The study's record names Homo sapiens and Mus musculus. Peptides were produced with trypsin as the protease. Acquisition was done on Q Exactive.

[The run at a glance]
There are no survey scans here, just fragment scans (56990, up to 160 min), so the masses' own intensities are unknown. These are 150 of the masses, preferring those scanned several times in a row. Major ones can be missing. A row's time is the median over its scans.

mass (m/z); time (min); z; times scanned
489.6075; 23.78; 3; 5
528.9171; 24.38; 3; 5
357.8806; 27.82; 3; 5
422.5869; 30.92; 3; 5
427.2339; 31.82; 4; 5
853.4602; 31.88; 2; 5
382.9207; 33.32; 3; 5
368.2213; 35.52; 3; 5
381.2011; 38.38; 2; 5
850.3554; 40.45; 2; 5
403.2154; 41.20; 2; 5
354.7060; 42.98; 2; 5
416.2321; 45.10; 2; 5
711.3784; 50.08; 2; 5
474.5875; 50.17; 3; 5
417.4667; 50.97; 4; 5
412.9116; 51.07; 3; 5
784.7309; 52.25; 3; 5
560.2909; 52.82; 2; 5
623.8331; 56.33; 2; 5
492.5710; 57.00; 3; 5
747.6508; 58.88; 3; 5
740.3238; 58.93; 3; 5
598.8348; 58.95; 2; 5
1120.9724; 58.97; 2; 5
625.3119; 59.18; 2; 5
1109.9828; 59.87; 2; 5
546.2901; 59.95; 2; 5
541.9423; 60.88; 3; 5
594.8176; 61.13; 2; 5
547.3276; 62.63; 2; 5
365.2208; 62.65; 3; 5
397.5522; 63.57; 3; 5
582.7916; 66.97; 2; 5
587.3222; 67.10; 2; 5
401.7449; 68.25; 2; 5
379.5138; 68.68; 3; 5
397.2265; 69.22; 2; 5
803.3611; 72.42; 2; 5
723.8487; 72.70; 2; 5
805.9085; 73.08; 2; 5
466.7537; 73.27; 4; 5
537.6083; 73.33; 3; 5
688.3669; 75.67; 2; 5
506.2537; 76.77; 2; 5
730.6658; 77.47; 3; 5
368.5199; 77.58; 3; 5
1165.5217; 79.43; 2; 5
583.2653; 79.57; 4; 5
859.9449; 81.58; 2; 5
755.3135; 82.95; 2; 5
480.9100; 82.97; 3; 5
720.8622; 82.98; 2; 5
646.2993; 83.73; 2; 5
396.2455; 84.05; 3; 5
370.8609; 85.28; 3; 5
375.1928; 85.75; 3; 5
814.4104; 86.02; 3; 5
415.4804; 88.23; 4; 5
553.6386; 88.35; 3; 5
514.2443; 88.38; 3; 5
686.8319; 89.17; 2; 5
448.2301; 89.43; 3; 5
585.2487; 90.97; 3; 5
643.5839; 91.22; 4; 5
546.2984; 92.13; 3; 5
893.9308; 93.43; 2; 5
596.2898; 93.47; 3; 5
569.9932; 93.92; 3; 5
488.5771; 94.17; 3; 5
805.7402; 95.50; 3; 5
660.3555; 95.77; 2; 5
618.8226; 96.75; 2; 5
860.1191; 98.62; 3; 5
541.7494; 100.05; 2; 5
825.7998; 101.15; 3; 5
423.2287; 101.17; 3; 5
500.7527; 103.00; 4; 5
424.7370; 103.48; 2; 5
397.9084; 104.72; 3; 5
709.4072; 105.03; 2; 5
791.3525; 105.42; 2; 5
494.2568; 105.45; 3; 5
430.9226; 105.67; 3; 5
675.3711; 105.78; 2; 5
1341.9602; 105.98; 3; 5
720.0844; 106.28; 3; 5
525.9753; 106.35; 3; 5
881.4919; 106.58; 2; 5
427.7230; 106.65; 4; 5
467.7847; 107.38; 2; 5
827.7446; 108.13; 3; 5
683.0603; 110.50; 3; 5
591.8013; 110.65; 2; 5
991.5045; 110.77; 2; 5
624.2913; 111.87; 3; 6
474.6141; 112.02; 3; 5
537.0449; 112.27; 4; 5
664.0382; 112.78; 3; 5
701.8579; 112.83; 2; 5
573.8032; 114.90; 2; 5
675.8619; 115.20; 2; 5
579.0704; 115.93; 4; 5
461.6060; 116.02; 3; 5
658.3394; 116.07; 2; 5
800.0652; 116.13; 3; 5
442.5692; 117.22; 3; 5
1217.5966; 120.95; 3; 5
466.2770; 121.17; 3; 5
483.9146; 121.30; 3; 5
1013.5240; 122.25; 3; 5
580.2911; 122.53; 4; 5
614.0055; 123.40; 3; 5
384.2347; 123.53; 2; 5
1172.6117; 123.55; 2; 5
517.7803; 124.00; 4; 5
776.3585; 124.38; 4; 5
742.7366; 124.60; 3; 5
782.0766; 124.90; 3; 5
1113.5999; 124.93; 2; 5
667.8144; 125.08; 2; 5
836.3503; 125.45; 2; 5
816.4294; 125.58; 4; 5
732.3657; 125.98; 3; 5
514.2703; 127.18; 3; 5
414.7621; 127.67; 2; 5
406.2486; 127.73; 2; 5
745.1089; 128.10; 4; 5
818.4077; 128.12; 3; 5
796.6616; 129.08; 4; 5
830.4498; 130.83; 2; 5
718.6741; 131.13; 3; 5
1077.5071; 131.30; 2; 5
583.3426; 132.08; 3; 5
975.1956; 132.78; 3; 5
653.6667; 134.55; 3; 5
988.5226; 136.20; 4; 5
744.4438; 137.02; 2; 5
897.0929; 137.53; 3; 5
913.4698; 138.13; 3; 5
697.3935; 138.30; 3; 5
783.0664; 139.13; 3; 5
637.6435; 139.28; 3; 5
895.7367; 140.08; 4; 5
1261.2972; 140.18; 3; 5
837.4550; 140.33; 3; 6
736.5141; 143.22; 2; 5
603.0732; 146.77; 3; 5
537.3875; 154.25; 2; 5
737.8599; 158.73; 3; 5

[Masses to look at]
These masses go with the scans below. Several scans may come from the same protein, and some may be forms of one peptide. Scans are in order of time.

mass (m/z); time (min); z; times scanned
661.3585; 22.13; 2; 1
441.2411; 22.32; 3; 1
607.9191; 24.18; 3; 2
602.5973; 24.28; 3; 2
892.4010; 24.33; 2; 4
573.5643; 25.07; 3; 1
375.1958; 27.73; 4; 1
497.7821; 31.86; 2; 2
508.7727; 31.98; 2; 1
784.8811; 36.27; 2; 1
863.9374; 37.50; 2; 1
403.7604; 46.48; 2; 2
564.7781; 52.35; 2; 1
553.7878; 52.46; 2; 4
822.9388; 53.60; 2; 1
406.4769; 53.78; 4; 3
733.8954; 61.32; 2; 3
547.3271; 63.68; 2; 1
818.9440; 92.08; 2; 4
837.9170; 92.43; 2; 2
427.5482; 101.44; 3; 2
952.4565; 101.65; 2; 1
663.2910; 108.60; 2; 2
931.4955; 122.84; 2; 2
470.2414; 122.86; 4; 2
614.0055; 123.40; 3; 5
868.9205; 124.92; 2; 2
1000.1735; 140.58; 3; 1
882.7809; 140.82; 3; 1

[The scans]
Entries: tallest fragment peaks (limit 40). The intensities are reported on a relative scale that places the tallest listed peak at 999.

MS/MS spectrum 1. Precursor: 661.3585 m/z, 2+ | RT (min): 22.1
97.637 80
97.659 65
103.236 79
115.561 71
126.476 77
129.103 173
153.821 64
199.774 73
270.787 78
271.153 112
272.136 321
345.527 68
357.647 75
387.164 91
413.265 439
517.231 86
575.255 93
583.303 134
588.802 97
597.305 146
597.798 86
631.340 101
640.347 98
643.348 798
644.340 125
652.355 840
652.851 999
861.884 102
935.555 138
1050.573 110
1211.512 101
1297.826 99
Peptide: RDDRGPPQRPK 90%
What each peak is: 129.10 -> y1-H2O | 272.14 -> b2 | 387.16 -> b3 | 583.30 -> y10^2+ | 652.36 -> p-H2O^2+ | 652.85 -> p-NH3^2+ | 935.56 -> y8 | 1050.57 -> y9

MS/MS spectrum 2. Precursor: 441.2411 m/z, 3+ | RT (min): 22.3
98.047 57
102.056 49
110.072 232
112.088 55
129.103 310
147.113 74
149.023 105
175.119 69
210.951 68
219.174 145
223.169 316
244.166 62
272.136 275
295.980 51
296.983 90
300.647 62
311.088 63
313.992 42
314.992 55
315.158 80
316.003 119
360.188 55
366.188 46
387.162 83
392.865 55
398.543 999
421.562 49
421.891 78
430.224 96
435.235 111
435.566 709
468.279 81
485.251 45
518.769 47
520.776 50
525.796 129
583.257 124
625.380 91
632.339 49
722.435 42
Peptide: RDDRGPPQRPK 99%
What each peak is: 112.09 -> immonium R-NH3 | 129.10 -> y1-H2O | 147.11 -> y1 | 244.17 -> y2 | 272.14 -> b2 | 300.65 -> b5^2+ | 387.16 -> b3 | 435.24 -> p-H2O^3+ | 435.57 -> p-NH3^3+ | 468.28 -> y8^2+ | 525.80 -> y9^2+ | 583.26 -> b5-NH3 | 625.38 -> y5 | 722.44 -> y6

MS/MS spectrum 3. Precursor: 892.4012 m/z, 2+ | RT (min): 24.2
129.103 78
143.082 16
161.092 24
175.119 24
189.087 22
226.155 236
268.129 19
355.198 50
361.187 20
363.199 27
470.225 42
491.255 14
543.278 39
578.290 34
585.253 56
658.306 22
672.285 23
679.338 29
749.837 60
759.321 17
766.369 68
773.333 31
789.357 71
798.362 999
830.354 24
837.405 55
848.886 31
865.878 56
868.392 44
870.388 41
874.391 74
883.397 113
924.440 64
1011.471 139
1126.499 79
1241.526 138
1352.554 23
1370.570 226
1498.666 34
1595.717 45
Peptide: STPKEDDSSASTSQSTR 99%
What each peak is: 161.09 -> a2 | 175.12 -> y1 | 189.09 -> b2 | 226.16 -> int PK | 268.13 -> b3-H2O | 355.20 -> int PKE | 363.20 -> y3 | 470.23 -> int PKED | 491.26 -> y4 | 543.28 -> b5 | 578.29 -> y5 | 585.25 -> int PKEDD | 658.31 -> b6 | 672.29 -> int PKEDDS | 679.34 -> y6 | 749.84 -> y14^2+ | 766.37 -> y7 | 773.33 -> b7 | 789.36 -> y15-H2O^2+ | 798.36 -> y15^2+ | 837.41 -> y8 | 848.89 -> y16^2+ | 883.40 -> p-H2O^2+ | 924.44 -> y9 | 1011.47 -> y10 | 1126.50 -> y11 | 1241.53 -> y12 | 1352.55 -> y13-H2O | 1370.57 -> y13 | 1498.67 -> y14 | 1595.72 -> y15

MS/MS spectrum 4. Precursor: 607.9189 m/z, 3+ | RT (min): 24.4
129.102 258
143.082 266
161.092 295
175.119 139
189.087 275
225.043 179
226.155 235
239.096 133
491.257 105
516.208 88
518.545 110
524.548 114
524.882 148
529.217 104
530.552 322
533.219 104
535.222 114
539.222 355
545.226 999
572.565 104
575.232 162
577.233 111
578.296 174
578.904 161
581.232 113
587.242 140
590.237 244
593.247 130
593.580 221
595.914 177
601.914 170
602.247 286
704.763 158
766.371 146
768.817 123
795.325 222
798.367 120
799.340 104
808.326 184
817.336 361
Peptide: STPKEDDSSASTSQSTR plus a calcium ion in place of two protons (+37.947 Da), site not determined 40% or something unlisted 60%
What each peak is: 161.09 -> a2 | 175.12 -> y1 | 189.09 -> b2 | 491.26 -> y4 | 545.23 -> y15^3+ | 578.30 -> y5 | 601.91 -> p-H2O^3+ | 602.25 -> p-NH3^3+ | 704.76 -> y13^2+ | 766.37 -> y7 | 808.33 -> y15-H2O^2+ | 817.34 -> y15^2+

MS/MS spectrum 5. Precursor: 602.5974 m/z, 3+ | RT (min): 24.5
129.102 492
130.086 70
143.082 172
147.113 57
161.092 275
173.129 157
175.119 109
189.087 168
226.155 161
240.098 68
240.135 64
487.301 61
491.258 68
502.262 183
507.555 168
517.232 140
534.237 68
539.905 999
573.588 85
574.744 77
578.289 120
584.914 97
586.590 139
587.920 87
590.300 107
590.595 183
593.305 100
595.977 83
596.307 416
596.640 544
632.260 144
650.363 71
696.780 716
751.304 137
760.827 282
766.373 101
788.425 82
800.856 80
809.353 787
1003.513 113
Relative to scan 3, this peptide measures about 21.98 Da heavier. Shared peaks include that scan's b2, y1, y4, y5 and y7. Shifted by that mass, divided by the ion's charge: that scan's y14^2+ to 760.83, y15^2+ to 809.35.
Peptide: STPKEDDSSASTSQSTR with a sodium ion in place of a proton (+21.982 Da) (unlocalised) 90%
What each peak is: 161.09 -> a2 | 175.12 -> y1 | 189.09 -> b2 | 491.26 -> y4 | 507.56 -> y14^3+ | 539.91 -> y15^3+ | 573.59 -> y16^3+ | 574.74 -> y11^2+ | 578.29 -> y5 | 632.26 -> y12^2+ | 696.78 -> y13^2+ | 760.83 -> y14^2+ | 766.37 -> y7 | 809.35 -> y15^2+

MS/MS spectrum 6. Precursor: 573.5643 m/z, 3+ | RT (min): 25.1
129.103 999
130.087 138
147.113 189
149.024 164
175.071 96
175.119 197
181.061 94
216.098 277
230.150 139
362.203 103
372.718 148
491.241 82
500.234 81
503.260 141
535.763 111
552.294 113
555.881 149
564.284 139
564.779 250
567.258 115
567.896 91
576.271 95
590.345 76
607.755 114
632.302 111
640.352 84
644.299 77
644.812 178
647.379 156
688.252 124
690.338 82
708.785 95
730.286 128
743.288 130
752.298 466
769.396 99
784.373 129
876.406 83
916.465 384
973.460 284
Peptide: SQSSDTEQQSPTSGGGK with a calcium ion in place of two protons (+37.947 Da) (unlocalised) 40% or something unlisted 60%
What each peak is: 129.10 -> y1-H2O | 130.09 -> y1-NH3 | 147.11 -> y1 | 216.10 -> b2 | 567.90 -> p-NH3^3+ | 607.76 -> y12^2+ | 690.34 -> y8 | 708.79 -> y14^2+ | 743.29 -> y15-H2O^2+ | 752.30 -> y15^2+

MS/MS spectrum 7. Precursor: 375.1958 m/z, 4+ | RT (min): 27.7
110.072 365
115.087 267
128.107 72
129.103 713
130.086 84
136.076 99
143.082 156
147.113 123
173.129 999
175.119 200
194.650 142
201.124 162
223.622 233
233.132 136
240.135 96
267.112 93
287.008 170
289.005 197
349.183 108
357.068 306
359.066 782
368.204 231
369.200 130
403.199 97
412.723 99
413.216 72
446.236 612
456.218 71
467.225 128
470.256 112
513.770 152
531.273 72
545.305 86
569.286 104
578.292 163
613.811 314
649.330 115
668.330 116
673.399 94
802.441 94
Peptide: TVAAESHEKVPSSR 99%
What each peak is: 110.07 -> immonium H | 115.09 -> int AA-CO | 143.08 -> int AA | 173.13 -> a2 | 175.12 -> y1 | 201.12 -> b2 | 223.62 -> y4^2+ | 349.18 -> y3 | 446.24 -> y4 | 470.26 -> y8^2+ | 513.77 -> y9^2+ | 545.31 -> y5 | 569.29 -> y10-H2O^2+ | 578.29 -> y10^2+ | 613.81 -> y11^2+ | 649.33 -> y12^2+ | 673.40 -> y6 | 802.44 -> y7

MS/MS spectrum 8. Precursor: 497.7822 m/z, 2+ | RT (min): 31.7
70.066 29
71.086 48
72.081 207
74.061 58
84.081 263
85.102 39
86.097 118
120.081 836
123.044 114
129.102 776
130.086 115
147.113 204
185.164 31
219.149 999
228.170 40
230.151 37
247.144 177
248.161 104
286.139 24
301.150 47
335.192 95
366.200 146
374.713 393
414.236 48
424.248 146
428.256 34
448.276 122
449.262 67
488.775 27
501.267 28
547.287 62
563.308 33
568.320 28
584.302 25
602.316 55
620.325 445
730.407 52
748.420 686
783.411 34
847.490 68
Peptide: FVKGDISTK 99%
What each peak is: 72.08 -> immonium V | 74.06 -> immonium T | 84.08 -> immonium K-NH3 | 86.10 -> immonium L/I | 120.08 -> immonium F | 129.10 -> y1-H2O | 130.09 -> y1-NH3 | 147.11 -> y1 | 219.15 -> a2 | 228.17 -> int VK | 230.15 -> y2-H2O | 247.14 -> b2 | 248.16 -> y2 | 286.14 -> int GDI | 301.15 -> int KGD | 335.19 -> y3 | 366.20 -> y7-NH3^2+ | 374.71 -> y7^2+ | 414.24 -> int KGDI | 424.25 -> y8^2+ | 448.28 -> y4 | 488.78 -> p-H2O^2+ | 547.29 -> b5 | 563.31 -> y5 | 602.32 -> y6-H2O | 620.33 -> y6 | 730.41 -> y7-H2O | 748.42 -> y7 | 847.49 -> y8

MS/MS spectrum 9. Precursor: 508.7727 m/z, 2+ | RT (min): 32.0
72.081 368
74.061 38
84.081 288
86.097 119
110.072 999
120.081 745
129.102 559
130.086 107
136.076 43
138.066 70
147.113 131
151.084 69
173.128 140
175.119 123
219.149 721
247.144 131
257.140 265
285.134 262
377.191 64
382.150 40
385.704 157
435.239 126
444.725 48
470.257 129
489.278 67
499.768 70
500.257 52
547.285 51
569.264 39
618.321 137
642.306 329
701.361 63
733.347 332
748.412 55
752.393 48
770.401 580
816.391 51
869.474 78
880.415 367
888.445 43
Compared with scan 8, this peptide measures about 21.98 Da heavier. The peaks in common include that scan's b2 and y1. Moved by the same mass, divided by the ion's charge: scan 8's b5 to 569.26, y6 to 642.31, y7 to 770.40, y7^2+ to 385.70, y8 to 869.47.
Peptide: FVKGDISTK and a sodium ion in place of a proton (+21.982 Da), position not fixed by the fragments 90%
What each peak is: 72.08 -> immonium V | 74.06 -> immonium T | 84.08 -> immonium K-NH3 | 86.10 -> immonium L/I | 120.08 -> immonium F | 129.10 -> y1-H2O | 130.09 -> y1-NH3 | 147.11 -> y1 | 219.15 -> a2 | 247.14 -> b2 | 285.13 -> b5^2+ | 377.19 -> y7-NH3^2+ | 385.70 -> y7^2+ | 435.24 -> y8^2+ | 499.77 -> p-H2O^2+ | 500.26 -> p-NH3^2+ | 569.26 -> b5 | 642.31 -> y6 | 752.39 -> y7-H2O | 770.40 -> y7 | 869.47 -> y8

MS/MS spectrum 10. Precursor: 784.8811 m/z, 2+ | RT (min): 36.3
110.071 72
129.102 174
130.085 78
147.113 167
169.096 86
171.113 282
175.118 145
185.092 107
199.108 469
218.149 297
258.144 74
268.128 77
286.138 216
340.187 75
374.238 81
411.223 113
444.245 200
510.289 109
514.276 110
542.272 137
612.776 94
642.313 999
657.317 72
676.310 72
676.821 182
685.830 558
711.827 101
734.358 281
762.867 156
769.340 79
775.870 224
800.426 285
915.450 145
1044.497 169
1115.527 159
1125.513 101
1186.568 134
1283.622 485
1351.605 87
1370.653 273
Peptide: TPSPAAEDAREPEAK 99%
What each peak is: 129.10 -> y1-H2O | 130.09 -> y1-NH3 | 147.11 -> y1 | 169.10 -> int PA | 171.11 -> a2 | 185.09 -> int PS | 199.11 -> b2 | 218.15 -> y2 | 258.14 -> a3 | 268.13 -> b3-H2O | 286.14 -> b3 | 444.25 -> y4 | 642.31 -> y12^2+ | 676.31 -> b13^2+ | 676.82 -> y13-H2O^2+ | 685.83 -> y13^2+ | 711.83 -> b14^2+ | 734.36 -> y14^2+ | 769.34 -> b8 | 775.87 -> p-H2O^2+ | 800.43 -> y7 | 915.45 -> y8 | 1044.50 -> y9 | 1115.53 -> y10 | 1125.51 -> b11 | 1186.57 -> y11 | 1283.62 -> y12 | 1351.61 -> b13 | 1370.65 -> y13

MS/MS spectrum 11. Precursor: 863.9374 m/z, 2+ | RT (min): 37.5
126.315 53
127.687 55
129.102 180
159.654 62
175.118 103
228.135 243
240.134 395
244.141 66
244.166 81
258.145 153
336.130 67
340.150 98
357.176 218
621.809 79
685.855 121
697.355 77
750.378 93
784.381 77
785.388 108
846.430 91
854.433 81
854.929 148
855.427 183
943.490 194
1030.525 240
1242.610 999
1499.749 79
Peptide: VQEKPDSPGGSTQIQR 90%
What each peak is: 175.12 -> y1 | 228.14 -> b2 | 240.13 -> int EK-H2O | 258.15 -> int EK | 340.15 -> b3-NH3 | 357.18 -> b3 | 621.81 -> y12^2+ | 685.86 -> y13^2+ | 697.36 -> b6 | 750.38 -> y14^2+ | 784.38 -> b7 | 846.43 -> y8 | 854.93 -> p-H2O^2+ | 855.43 -> p-NH3^2+ | 943.49 -> y9 | 1030.53 -> y10 | 1242.61 -> y12 | 1499.75 -> y14

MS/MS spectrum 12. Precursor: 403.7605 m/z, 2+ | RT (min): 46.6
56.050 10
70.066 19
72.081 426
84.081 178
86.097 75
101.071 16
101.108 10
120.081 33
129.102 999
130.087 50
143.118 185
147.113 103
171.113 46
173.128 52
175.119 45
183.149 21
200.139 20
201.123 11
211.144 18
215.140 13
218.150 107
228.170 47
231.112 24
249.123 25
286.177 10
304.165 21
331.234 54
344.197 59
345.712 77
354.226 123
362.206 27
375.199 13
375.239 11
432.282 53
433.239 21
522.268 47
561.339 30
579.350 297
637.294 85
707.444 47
Peptide: VKFTLAK 99%
What each peak is: 72.08 -> immonium V | 84.08 -> immonium K-NH3 | 86.10 -> immonium L/I | 101.11 -> immonium K | 120.08 -> immonium F | 129.10 -> y1-H2O | 130.09 -> y1-NH3 | 147.11 -> y1 | 200.14 -> y2-H2O | 201.12 -> y2-NH3 | 211.14 -> b2-NH3 | 215.14 -> int TL | 218.15 -> y2 | 228.17 -> b2 | 231.11 -> int FT-H2O | 249.12 -> int FT | 286.18 -> int TLA | 331.23 -> y3 | 344.20 -> int FTL-H2O | 345.71 -> y6-NH3^2+ | 354.23 -> y6^2+ | 362.21 -> int FTL | 375.24 -> b3 | 432.28 -> y4 | 561.34 -> y5-H2O | 579.35 -> y5 | 707.44 -> y6

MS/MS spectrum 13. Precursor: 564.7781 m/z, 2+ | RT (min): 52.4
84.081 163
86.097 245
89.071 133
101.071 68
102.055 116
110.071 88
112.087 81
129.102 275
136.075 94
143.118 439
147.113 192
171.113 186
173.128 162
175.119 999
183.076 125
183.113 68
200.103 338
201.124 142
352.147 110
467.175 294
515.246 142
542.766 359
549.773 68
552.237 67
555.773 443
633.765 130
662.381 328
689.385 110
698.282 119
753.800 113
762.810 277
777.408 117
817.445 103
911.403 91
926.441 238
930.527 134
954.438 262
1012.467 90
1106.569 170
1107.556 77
Peptide: VTEDTSSVLR, carrying a sodium ion in place of a proton (+21.982 Da) at an undetermined site 90%
What each peak is: 86.10 -> immonium L/I | 112.09 -> immonium R-NH3 | 173.13 -> a2 | 175.12 -> y1 | 183.11 -> b2-H2O | 201.12 -> b2 | 352.15 -> b3 | 467.18 -> b4 | 515.25 -> y9^2+ | 555.77 -> p-H2O^2+ | 662.38 -> y6 | 777.41 -> y7 | 911.40 -> y8-NH3 | 926.44 -> a9 | 954.44 -> b9

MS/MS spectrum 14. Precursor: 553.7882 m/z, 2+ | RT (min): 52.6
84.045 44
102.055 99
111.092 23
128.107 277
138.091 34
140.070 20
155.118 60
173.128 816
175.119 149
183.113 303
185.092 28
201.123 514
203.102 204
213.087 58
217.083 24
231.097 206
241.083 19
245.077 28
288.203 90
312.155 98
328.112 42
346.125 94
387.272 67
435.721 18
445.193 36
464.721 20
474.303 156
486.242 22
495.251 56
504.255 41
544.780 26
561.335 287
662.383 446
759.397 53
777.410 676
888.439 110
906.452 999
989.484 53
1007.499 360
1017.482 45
Relative to scan 13, this peptide measures about 21.98 Da lighter. Shared peaks include that scan's b2, y1, y6 and y7. Shifted by that mass, divided by the ion's charge: that scan's b4 to 445.19, y9^2+ to 504.26.
Peptide: VTEDTSSVLR 99%
What each peak is: 84.05 -> immonium E-H2O | 102.06 -> immonium E | 173.13 -> a2 | 175.12 -> y1 | 183.11 -> b2-H2O | 201.12 -> b2 | 203.10 -> int TE-CO | 213.09 -> int TE-H2O | 217.08 -> int DT | 231.10 -> int TE | 245.08 -> int ED | 288.20 -> y2 | 312.16 -> b3-H2O | 328.11 -> int TED-H2O | 346.13 -> int TED | 387.27 -> y3 | 445.19 -> b4 | 474.30 -> y4 | 495.25 -> y9-H2O^2+ | 504.26 -> y9^2+ | 544.78 -> p-H2O^2+ | 561.34 -> y5 | 662.38 -> y6 | 759.40 -> y7-H2O | 777.41 -> y7 | 888.44 -> y8-H2O | 906.45 -> y8 | 989.48 -> y9-H2O | 1007.50 -> y9

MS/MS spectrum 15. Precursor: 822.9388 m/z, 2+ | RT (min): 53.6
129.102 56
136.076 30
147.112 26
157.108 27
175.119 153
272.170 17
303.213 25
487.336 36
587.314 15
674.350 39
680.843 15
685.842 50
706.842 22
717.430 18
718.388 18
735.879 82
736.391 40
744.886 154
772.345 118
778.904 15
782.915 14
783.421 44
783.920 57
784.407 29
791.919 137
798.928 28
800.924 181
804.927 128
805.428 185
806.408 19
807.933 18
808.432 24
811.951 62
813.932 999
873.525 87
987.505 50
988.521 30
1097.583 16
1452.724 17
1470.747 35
Peptide: LITYGSDRTEALKR plus a sodium ion in place of a proton (+21.982 Da), site not determined 40% or something unlisted 60%
What each peak is: 136.08 -> immonium Y | 157.11 -> y1-H2O | 175.12 -> y1 | 303.21 -> y2 | 487.34 -> y4 | 717.43 -> y6 | 735.88 -> b13^2+ | 772.35 -> b7 | 813.93 -> p-H2O^2+ | 873.53 -> y7 | 1097.58 -> y9 | 1452.72 -> b13-H2O | 1470.75 -> b13

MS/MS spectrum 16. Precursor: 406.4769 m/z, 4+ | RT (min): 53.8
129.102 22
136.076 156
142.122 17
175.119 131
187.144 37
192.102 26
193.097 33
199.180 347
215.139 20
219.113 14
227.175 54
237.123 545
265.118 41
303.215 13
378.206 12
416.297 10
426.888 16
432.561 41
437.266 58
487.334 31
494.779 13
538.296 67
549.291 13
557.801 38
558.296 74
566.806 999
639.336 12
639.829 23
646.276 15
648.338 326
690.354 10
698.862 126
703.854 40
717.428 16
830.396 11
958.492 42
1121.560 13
Peptide: LITYGSDRTEALKR 99%
What each peak is: 136.08 -> immonium Y | 175.12 -> y1 | 187.14 -> int IT-CO | 199.18 -> a2 | 215.14 -> int IT | 227.18 -> b2 | 237.12 -> int TY-CO | 265.12 -> int TY | 303.22 -> y2 | 378.21 -> y10^3+ | 416.30 -> y3 | 432.56 -> y11^3+ | 437.27 -> y7^2+ | 487.33 -> y4 | 494.78 -> y8^2+ | 538.30 -> y9^2+ | 557.80 -> y10-H2O^2+ | 558.30 -> y10-NH3^2+ | 566.81 -> y10^2+ | 639.34 -> y11-H2O^2+ | 639.83 -> y11-NH3^2+ | 648.34 -> y11^2+ | 690.35 -> y12-NH3^2+ | 698.86 -> y12^2+ | 717.43 -> y6

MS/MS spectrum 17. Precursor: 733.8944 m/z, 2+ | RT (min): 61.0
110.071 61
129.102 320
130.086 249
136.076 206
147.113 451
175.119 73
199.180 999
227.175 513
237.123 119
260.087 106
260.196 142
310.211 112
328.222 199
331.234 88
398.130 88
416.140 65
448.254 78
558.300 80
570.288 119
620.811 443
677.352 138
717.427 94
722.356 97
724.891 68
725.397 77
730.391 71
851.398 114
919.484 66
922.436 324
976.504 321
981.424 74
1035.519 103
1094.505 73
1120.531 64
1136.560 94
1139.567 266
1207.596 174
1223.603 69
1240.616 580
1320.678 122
Against scan 16, the neutral mass is about 156.10 Da lighter. The peaks in common include that scan's b2. Moved by the same mass, divided by the ion's charge: scan 16's y2 to 147.11 (y1 here), y3 to 260.20 (y2 here), y4 to 331.23 (y3 here), y11^2+ to 570.29 (y10^2+ here), y12^2+ to 620.81 (y11^2+ here).
Peptide: LITYGSDRTEALK 99%
What each peak is: 129.10 -> y1-H2O | 130.09 -> y1-NH3 | 136.08 -> immonium Y | 147.11 -> y1 | 199.18 -> a2 | 227.18 -> b2 | 260.09 -> int GSD | 260.20 -> y2 | 310.21 -> b3-H2O | 328.22 -> b3 | 331.23 -> y3 | 570.29 -> y10^2+ | 620.81 -> y11^2+ | 677.35 -> y12^2+ | 717.43 -> y6 | 724.89 -> p-H2O^2+ | 725.40 -> p-H2O^2+ M+1 | 919.48 -> y8 | 976.50 -> y9 | 1136.56 -> b10 | 1139.57 -> y10 | 1207.60 -> b11 | 1240.62 -> y11 | 1320.68 -> b12

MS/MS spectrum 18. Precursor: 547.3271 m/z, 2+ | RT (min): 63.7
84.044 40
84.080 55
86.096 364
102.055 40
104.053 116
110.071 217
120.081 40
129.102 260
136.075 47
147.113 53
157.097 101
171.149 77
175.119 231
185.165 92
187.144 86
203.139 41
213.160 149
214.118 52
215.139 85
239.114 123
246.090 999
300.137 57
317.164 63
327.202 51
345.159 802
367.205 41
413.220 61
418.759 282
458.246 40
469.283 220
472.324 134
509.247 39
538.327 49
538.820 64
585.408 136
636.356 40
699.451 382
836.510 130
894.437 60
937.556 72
Peptide: GVTHNIALLR 99%
What each peak is: 86.10 -> immonium L/I | 110.07 -> immonium H | 129.10 -> a2 | 157.10 -> b2 | 175.12 -> y1 | 239.11 -> int TH | 418.76 -> y7^2+ | 469.28 -> y8^2+ | 472.32 -> y4 | 509.25 -> b5 | 538.33 -> p-H2O^2+ | 585.41 -> y5 | 699.45 -> y6 | 836.51 -> y7 | 937.56 -> y8

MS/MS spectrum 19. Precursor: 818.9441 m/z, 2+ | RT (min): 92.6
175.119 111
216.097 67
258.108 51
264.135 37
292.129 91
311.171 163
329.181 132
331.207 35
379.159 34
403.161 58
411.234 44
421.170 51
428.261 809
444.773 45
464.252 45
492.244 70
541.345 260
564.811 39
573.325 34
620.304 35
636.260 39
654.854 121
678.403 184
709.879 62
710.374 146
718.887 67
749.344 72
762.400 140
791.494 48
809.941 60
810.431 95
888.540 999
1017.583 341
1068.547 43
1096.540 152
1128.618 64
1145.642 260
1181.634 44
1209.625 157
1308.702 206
Peptide: LSQYQEPLHLPGVR 50% or LSQYQEPIHLPGVR 50%
These differ only by I and L, which have the same mass.
What each peak is, assuming the first: 175.12 -> y1 | 216.10 -> int SQ | 258.11 -> int QE | 264.14 -> int QY-CO | 292.13 -> int QY | 311.17 -> b3-H2O | 329.18 -> b3 | 331.21 -> y3 | 379.16 -> int SQY | 403.16 -> int YQE-H2O | 411.23 -> y4-NH3 | 421.17 -> int YQE | 428.26 -> y4 | 444.77 -> y8^2+ | 464.25 -> a4 | 492.24 -> b4 | 541.35 -> y5 | 564.81 -> y10-NH3^2+ | 573.33 -> y10^2+ | 620.30 -> b5 | 654.85 -> y11^2+ | 678.40 -> y6 | 709.88 -> y12-H2O^2+ | 710.37 -> y12-NH3^2+ | 718.89 -> y12^2+ | 749.34 -> b6 | 762.40 -> y13^2+ | 791.49 -> y7 | 809.94 -> p-H2O^2+ | 810.43 -> p-NH3^2+ | 888.54 -> y8 | 1017.58 -> y9 | 1068.55 -> a9 | 1096.54 -> b9 | 1128.62 -> y10-NH3 | 1145.64 -> y10 | 1181.63 -> a10 | 1209.63 -> b10 | 1308.70 -> y11

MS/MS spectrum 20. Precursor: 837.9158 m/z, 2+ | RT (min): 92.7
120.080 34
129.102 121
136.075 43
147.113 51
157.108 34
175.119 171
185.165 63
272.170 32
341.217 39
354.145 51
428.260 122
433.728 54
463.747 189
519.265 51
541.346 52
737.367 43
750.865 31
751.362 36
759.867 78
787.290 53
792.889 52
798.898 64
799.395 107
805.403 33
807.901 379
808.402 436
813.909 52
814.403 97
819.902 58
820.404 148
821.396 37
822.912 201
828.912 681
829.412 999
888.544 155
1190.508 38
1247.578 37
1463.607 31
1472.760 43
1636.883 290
Peptide: unidentified

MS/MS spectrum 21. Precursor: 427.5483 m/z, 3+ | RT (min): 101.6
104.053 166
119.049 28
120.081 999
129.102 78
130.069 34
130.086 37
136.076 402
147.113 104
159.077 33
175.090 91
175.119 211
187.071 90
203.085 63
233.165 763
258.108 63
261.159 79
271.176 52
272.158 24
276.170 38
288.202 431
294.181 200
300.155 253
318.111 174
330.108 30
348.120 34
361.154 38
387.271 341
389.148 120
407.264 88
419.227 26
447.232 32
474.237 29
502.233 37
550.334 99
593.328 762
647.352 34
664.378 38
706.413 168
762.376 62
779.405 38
Peptide: MADALDNYVIR 99%
What each peak is: 104.05 -> immonium M | 136.08 -> immonium Y | 175.09 -> a2 | 175.12 -> y1 | 203.09 -> b2 | 258.11 -> int ADA | 271.18 -> y2-NH3 | 288.20 -> y2 | 300.16 -> int DAL | 318.11 -> b3 | 361.15 -> a4 | 387.27 -> y3 | 389.15 -> b4 | 474.24 -> a5 | 502.23 -> b5 | 550.33 -> y4 | 647.35 -> y5-NH3 | 664.38 -> y5 | 762.38 -> y6-NH3 | 779.41 -> y6

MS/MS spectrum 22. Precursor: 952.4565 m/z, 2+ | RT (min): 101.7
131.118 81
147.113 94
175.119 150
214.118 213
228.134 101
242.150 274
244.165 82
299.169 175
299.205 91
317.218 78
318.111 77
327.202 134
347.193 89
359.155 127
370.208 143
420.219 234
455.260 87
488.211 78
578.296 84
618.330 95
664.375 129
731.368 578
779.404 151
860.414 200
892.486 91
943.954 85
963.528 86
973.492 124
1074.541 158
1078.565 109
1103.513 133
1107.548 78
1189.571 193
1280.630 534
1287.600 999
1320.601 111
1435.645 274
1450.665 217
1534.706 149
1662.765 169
Peptide: LQGAVDMDTLEPVDASSR 99%
What each peak is: 175.12 -> y1 | 228.13 -> int GAV | 242.15 -> b2 | 299.17 -> b3 | 370.21 -> b4 | 420.22 -> y4 | 731.37 -> y7 | 860.41 -> y8 | 973.49 -> y9 | 1074.54 -> y10 | 1189.57 -> y11 | 1320.60 -> y12 | 1435.65 -> y13 | 1534.71 -> y14 | 1662.77 -> y16

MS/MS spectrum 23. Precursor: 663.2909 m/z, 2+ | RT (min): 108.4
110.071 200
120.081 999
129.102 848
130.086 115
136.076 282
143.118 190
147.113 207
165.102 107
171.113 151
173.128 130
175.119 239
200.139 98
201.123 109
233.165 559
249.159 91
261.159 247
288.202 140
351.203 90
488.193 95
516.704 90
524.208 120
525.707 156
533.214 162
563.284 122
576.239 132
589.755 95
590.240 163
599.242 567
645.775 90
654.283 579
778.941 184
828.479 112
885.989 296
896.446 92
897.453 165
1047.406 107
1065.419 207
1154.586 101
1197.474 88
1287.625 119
Peptide: FLSDVYPDGFK plus a calcium ion in place of two protons (+37.947 Da), site not determined 90%
What each peak is: 120.08 -> immonium F | 129.10 -> y1-H2O | 130.09 -> y1-NH3 | 136.08 -> immonium Y | 147.11 -> y1 | 173.13 -> int LS-CO | 201.12 -> int LS | 233.17 -> a2 | 261.16 -> b2 | 351.20 -> y3 | 524.21 -> y9-H2O^2+ | 533.21 -> y9^2+ | 563.28 -> y5 | 589.76 -> y10^2+ | 654.28 -> p-H2O^2+ | 1047.41 -> y9-H2O | 1065.42 -> y9

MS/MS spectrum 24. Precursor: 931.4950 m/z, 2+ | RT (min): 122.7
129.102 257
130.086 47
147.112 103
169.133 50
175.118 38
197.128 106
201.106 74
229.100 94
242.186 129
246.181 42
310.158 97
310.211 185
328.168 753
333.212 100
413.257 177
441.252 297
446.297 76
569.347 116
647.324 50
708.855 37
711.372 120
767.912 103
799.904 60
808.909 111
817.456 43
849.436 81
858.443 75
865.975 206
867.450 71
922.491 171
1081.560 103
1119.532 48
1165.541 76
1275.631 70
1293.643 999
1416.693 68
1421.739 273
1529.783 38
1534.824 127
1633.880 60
Peptide: MPVIKPDIANWELSVK and a sodium ion in place of a proton (+21.982 Da), position not fixed by the fragments 90%
What each peak is: 129.10 -> y1-H2O | 130.09 -> y1-NH3 | 147.11 -> y1 | 169.13 -> int PV-CO | 197.13 -> int PV | 201.11 -> a2 | 229.10 -> b2 | 242.19 -> int IK | 246.18 -> y2 | 310.16 -> b3-H2O | 310.21 -> int PVI | 328.17 -> b3 | 333.21 -> y3 | 413.26 -> a4 | 441.25 -> b4 | 446.30 -> y4 | 569.35 -> b5 | 647.32 -> y11^2+ | 708.86 -> b12^2+ | 711.37 -> y12^2+ | 767.91 -> y13^2+ | 799.90 -> b14-H2O^2+ | 808.91 -> b14^2+ | 817.46 -> y14^2+ | 849.44 -> b15-H2O^2+ | 858.44 -> b15^2+ | 865.98 -> y15^2+ | 922.49 -> p-H2O^2+ | 1081.56 -> y9 | 1275.63 -> y11-H2O | 1293.64 -> y11 | 1416.69 -> b12 | 1421.74 -> y12 | 1529.78 -> b13 | 1534.82 -> y13 | 1633.88 -> y14

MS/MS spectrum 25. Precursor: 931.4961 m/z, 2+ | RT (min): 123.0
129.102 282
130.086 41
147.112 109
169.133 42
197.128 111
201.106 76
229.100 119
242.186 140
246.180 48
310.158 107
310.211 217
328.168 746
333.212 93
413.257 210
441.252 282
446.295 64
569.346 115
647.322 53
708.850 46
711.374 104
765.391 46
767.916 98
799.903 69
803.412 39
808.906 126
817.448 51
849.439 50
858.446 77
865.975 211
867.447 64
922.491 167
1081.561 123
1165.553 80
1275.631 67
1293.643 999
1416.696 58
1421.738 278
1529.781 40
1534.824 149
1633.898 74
The same precursor as scan 24 and at about the same time. The peaks in common include that scan's y11^2+, y12, y12^2+, y13, y13^2+, y14, y14^2+ and y15^2+.
Peptide: MPVIKPDIANWELSVK plus a sodium ion in place of a proton (+21.982 Da), site not determined 90%
What each peak is: 129.10 -> y1-H2O | 130.09 -> y1-NH3 | 147.11 -> y1 | 169.13 -> int PV-CO | 197.13 -> int PV | 201.11 -> a2 | 229.10 -> b2 | 242.19 -> int IK | 246.18 -> y2 | 310.16 -> b3-H2O | 310.21 -> int PVI | 328.17 -> b3 | 333.21 -> y3 | 413.26 -> a4 | 441.25 -> b4 | 446.30 -> y4 | 569.35 -> b5 | 647.32 -> y11^2+ | 708.85 -> b12^2+ | 711.37 -> y12^2+ | 765.39 -> b13^2+ | 767.92 -> y13^2+ | 799.90 -> b14-H2O^2+ | 808.91 -> b14^2+ | 817.45 -> y14^2+ | 849.44 -> b15-H2O^2+ | 858.45 -> b15^2+ | 865.98 -> y15^2+ | 922.49 -> p-H2O^2+ | 1081.56 -> y9 | 1275.63 -> y11-H2O | 1293.64 -> y11 | 1416.70 -> b12 | 1421.74 -> y12 | 1529.78 -> b13 | 1534.82 -> y13 | 1633.90 -> y14

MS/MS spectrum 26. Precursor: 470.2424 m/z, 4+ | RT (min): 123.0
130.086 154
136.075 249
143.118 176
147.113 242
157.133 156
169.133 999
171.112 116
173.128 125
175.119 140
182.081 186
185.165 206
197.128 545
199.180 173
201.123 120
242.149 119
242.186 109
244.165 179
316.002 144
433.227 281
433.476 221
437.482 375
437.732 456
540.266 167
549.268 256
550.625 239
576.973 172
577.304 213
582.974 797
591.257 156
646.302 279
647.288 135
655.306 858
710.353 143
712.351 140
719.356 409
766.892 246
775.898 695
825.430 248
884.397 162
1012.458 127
Peptide: MPVIKPDIANWELSVK + a calcium ion in place of two protons (+37.947 Da) (site open) 40% or something unlisted 60%
What each peak is: 130.09 -> y1-NH3 | 147.11 -> y1 | 169.13 -> int PV-CO | 173.13 -> int LS-CO | 197.13 -> int PV | 201.12 -> int LS | 242.19 -> int IK | 437.48 -> y15^4+ | 437.73 -> y15^4+ M+1 | 540.27 -> y9-H2O^2+ | 549.27 -> y9^2+ | 550.63 -> y14^3+ | 582.97 -> y15^3+ | 646.30 -> y11-H2O^2+ | 655.31 -> y11^2+ | 710.35 -> y12-H2O^2+ | 719.36 -> y12^2+ | 766.89 -> y13-H2O^2+ | 775.90 -> y13^2+ | 825.43 -> y14^2+

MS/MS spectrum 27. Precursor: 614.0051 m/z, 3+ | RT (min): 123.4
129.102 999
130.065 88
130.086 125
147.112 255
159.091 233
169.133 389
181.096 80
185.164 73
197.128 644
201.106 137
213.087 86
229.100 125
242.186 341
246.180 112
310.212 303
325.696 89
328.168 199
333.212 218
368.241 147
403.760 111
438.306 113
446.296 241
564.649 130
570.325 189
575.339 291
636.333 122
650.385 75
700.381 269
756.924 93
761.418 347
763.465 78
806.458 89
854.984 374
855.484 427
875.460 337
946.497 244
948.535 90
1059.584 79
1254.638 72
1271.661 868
Relative to scan 24, the neutral mass is about 21.98 Da lighter. Recurring here: that scan's b2, b3, y1, y2, y3 and y4. Moved by the same mass, divided by the ion's charge: scan 24's y9 to 1059.58, y11 to 1271.66, y11^2+ to 636.33, y12^2+ to 700.38, y13^2+ to 756.92.
Peptide: MPVIKPDIANWELSVK 99%
What each peak is: 129.10 -> y1-H2O | 130.09 -> y1-NH3 | 147.11 -> y1 | 159.09 -> immonium W | 169.13 -> int PV-CO | 197.13 -> int PV | 201.11 -> a2 | 213.09 -> int PD | 229.10 -> b2 | 242.19 -> int IK | 246.18 -> y2 | 310.21 -> int PVI | 328.17 -> b3 | 333.21 -> y3 | 438.31 -> int PVIK | 446.30 -> y4 | 570.33 -> y15^3+ | 575.34 -> y5 | 636.33 -> y11^2+ | 650.39 -> int PVIKPD | 700.38 -> y12^2+ | 756.92 -> y13^2+ | 761.42 -> y6 | 806.46 -> y14^2+ | 854.98 -> y15^2+ | 855.48 -> y15^2+ M+1 | 875.46 -> y7 | 946.50 -> y8 | 1059.58 -> y9 | 1254.64 -> y11-NH3 | 1271.66 -> y11

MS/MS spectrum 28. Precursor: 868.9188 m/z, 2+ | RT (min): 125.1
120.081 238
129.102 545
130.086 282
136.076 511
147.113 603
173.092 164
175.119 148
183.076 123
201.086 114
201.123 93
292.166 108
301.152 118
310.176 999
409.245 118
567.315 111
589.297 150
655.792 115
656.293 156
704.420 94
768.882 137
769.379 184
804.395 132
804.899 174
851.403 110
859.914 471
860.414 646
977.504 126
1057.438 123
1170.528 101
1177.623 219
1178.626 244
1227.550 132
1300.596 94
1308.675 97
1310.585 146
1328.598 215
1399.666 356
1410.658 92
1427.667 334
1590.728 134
Peptide: unassigned

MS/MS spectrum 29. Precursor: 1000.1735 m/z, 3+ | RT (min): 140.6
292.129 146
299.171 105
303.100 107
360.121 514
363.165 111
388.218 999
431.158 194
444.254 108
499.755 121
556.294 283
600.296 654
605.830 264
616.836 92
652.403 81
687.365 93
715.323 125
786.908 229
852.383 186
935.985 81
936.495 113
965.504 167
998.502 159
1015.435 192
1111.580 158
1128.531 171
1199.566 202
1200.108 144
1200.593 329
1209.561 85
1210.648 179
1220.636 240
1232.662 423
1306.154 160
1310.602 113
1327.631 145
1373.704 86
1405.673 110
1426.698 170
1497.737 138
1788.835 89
Peptide: [+42.0106]-MEGAKPTLQLVYQAVQALYHDPDPSGK 99%
What each peak is: 292.13 -> int YQ | 299.17 -> int QAV | 303.10 -> b2 | 360.12 -> b3 | 363.17 -> int YQA | 388.22 -> y4 | 431.16 -> b4 | 499.76 -> b9^2+ | 556.29 -> b10^2+ | 600.30 -> y6 | 605.83 -> b11^2+ | 652.40 -> int PTLQLV | 687.37 -> b12^2+ | 715.32 -> y7 | 786.91 -> b14^2+ | 852.38 -> y8 | 935.99 -> b17^2+ | 936.50 -> b17^2+ M+1 | 998.50 -> b9 | 1015.44 -> y9 | 1111.58 -> b10 | 1128.53 -> y10 | 1199.57 -> y11 | 1200.11 -> b21^2+ | 1210.65 -> b11 | 1220.64 -> y22^2+ | 1306.15 -> b23^2+ | 1310.60 -> y12-NH3 | 1327.63 -> y12 | 1373.70 -> b12 | 1426.70 -> y13 | 1497.74 -> y14 | 1788.84 -> y16

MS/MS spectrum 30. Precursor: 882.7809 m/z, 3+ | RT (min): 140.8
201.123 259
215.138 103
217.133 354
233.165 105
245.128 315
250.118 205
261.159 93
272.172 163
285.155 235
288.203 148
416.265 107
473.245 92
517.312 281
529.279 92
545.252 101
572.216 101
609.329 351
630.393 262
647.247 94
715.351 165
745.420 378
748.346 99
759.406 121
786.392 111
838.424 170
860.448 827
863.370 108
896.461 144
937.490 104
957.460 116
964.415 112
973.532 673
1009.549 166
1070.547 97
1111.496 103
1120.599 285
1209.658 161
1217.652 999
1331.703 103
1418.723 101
Peptide: VANPFWNQLSASNPFLDDITQLR 99%
What each peak is: 201.12 -> int LS | 215.14 -> int IT | 217.13 -> int PF-CO | 233.17 -> int FL-CO | 245.13 -> int PF | 261.16 -> int FL | 285.16 -> b3 | 288.20 -> y2 | 416.27 -> y3 | 517.31 -> y4 | 529.28 -> b5 | 545.25 -> int NPFW | 609.33 -> y10^2+ | 630.39 -> y5 | 715.35 -> b6 | 745.42 -> y6 | 786.39 -> int PFWNQL | 860.45 -> y7 | 957.46 -> b8 | 973.53 -> y8 | 1070.55 -> b9 | 1120.60 -> y9 | 1217.65 -> y10 | 1331.70 -> y11 | 1418.72 -> y12

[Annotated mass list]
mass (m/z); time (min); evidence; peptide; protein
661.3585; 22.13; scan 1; RDDRGPPQRPK; EIF4B
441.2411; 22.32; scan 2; RDDRGPPQRPK; EIF4B
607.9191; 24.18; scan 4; STPKEDDSSASTSQSTR plus a calcium ion in place of two protons (+37.947 Da), site not determined (only a guess); EIF4B, if the peptide is right
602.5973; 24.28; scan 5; STPKEDDSSASTSQSTR and a sodium ion in place of a proton (+21.982 Da), position not fixed by the fragments; EIF4B
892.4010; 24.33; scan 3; STPKEDDSSASTSQSTR; EIF4B
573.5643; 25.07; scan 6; SQSSDTEQQSPTSGGGK with a calcium ion in place of two protons (+37.947 Da); the site is not settled (only a guess); EIF4B, if the peptide is right
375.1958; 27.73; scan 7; TVAAESHEKVPSSR; MYO9B
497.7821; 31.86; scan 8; FVKGDISTK; PCCA
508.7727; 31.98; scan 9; FVKGDISTK + a sodium ion in place of a proton (+21.982 Da) (site open); PCCA
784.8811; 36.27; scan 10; TPSPAAEDAREPEAK; SYMPK
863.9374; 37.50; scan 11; VQEKPDSPGGSTQIQR; MYO9B
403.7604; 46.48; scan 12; VKFTLAK; RPS9
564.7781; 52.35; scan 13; VTEDTSSVLR with a sodium ion in place of a proton (+21.982 Da); the site is not settled; PCCA
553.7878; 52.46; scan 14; VTEDTSSVLR; PCCA
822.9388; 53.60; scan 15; LITYGSDRTEALKR, carrying a sodium ion in place of a proton (+21.982 Da) at an undetermined site (only a guess); PCCA, if the peptide is right
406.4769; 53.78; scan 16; LITYGSDRTEALKR; PCCA
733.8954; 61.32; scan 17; LITYGSDRTEALK; PCCA
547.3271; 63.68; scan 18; GVTHNIALLR; PCCA
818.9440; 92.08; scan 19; LSQYQEPLHLPGVR (I or L uncertain); PCCA
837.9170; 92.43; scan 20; not assigned; -
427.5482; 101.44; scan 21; MADALDNYVIR; PCCA
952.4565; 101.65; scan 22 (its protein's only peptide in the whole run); LQGAVDMDTLEPVDASSR; BAIAP3 (rests on one peptide)
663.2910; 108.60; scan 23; FLSDVYPDGFK with a calcium ion in place of two protons (+37.947 Da); the site is not settled; PCCA
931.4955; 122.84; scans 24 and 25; MPVIKPDIANWELSVK + a sodium ion in place of a proton (+21.982 Da) (site open); PCCA
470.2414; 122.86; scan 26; MPVIKPDIANWELSVK with a calcium ion in place of two protons (+37.947 Da) (unlocalised) (only a guess); PCCA, if the peptide is right
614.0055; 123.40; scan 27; MPVIKPDIANWELSVK; PCCA
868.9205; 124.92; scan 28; not assigned; -
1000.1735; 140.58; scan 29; [+42.0106]-MEGAKPTLQLVYQAVQALYHDPDPSGK; TNPO3
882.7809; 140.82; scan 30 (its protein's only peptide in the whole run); VANPFWNQLSASNPFLDDITQLR; MACC1 (rests on one peptide)

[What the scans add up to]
- Scans 1, 2, 3 and 5: 2 peptides of Eukaryotic translation initiation factor 4B (EIF4B, P23588). These scans cover residues 323-333 and 340-356 of its 611 residues. Scans 4 and 6 may belong here too.
- Scans 7 and 11: 2 peptides of Unconventional myosin-IXb (MYO9B, Q13459). These scans cover residues 1132-1145 and 1284-1299 of its 2157 residues.
- Scans 8, 9, 13, 14, 16, 17, 18, 19, 21, 23, 24, 25 and 27: 9 peptides of Propionyl-CoA carboxylase alpha chain, mitochondrial (PCCA, P05165). These scans cover residues 417-430, 452-486, 494-513, 549-564 and 654-663 of its 728 residues. Scans 15 and 26 may belong here too.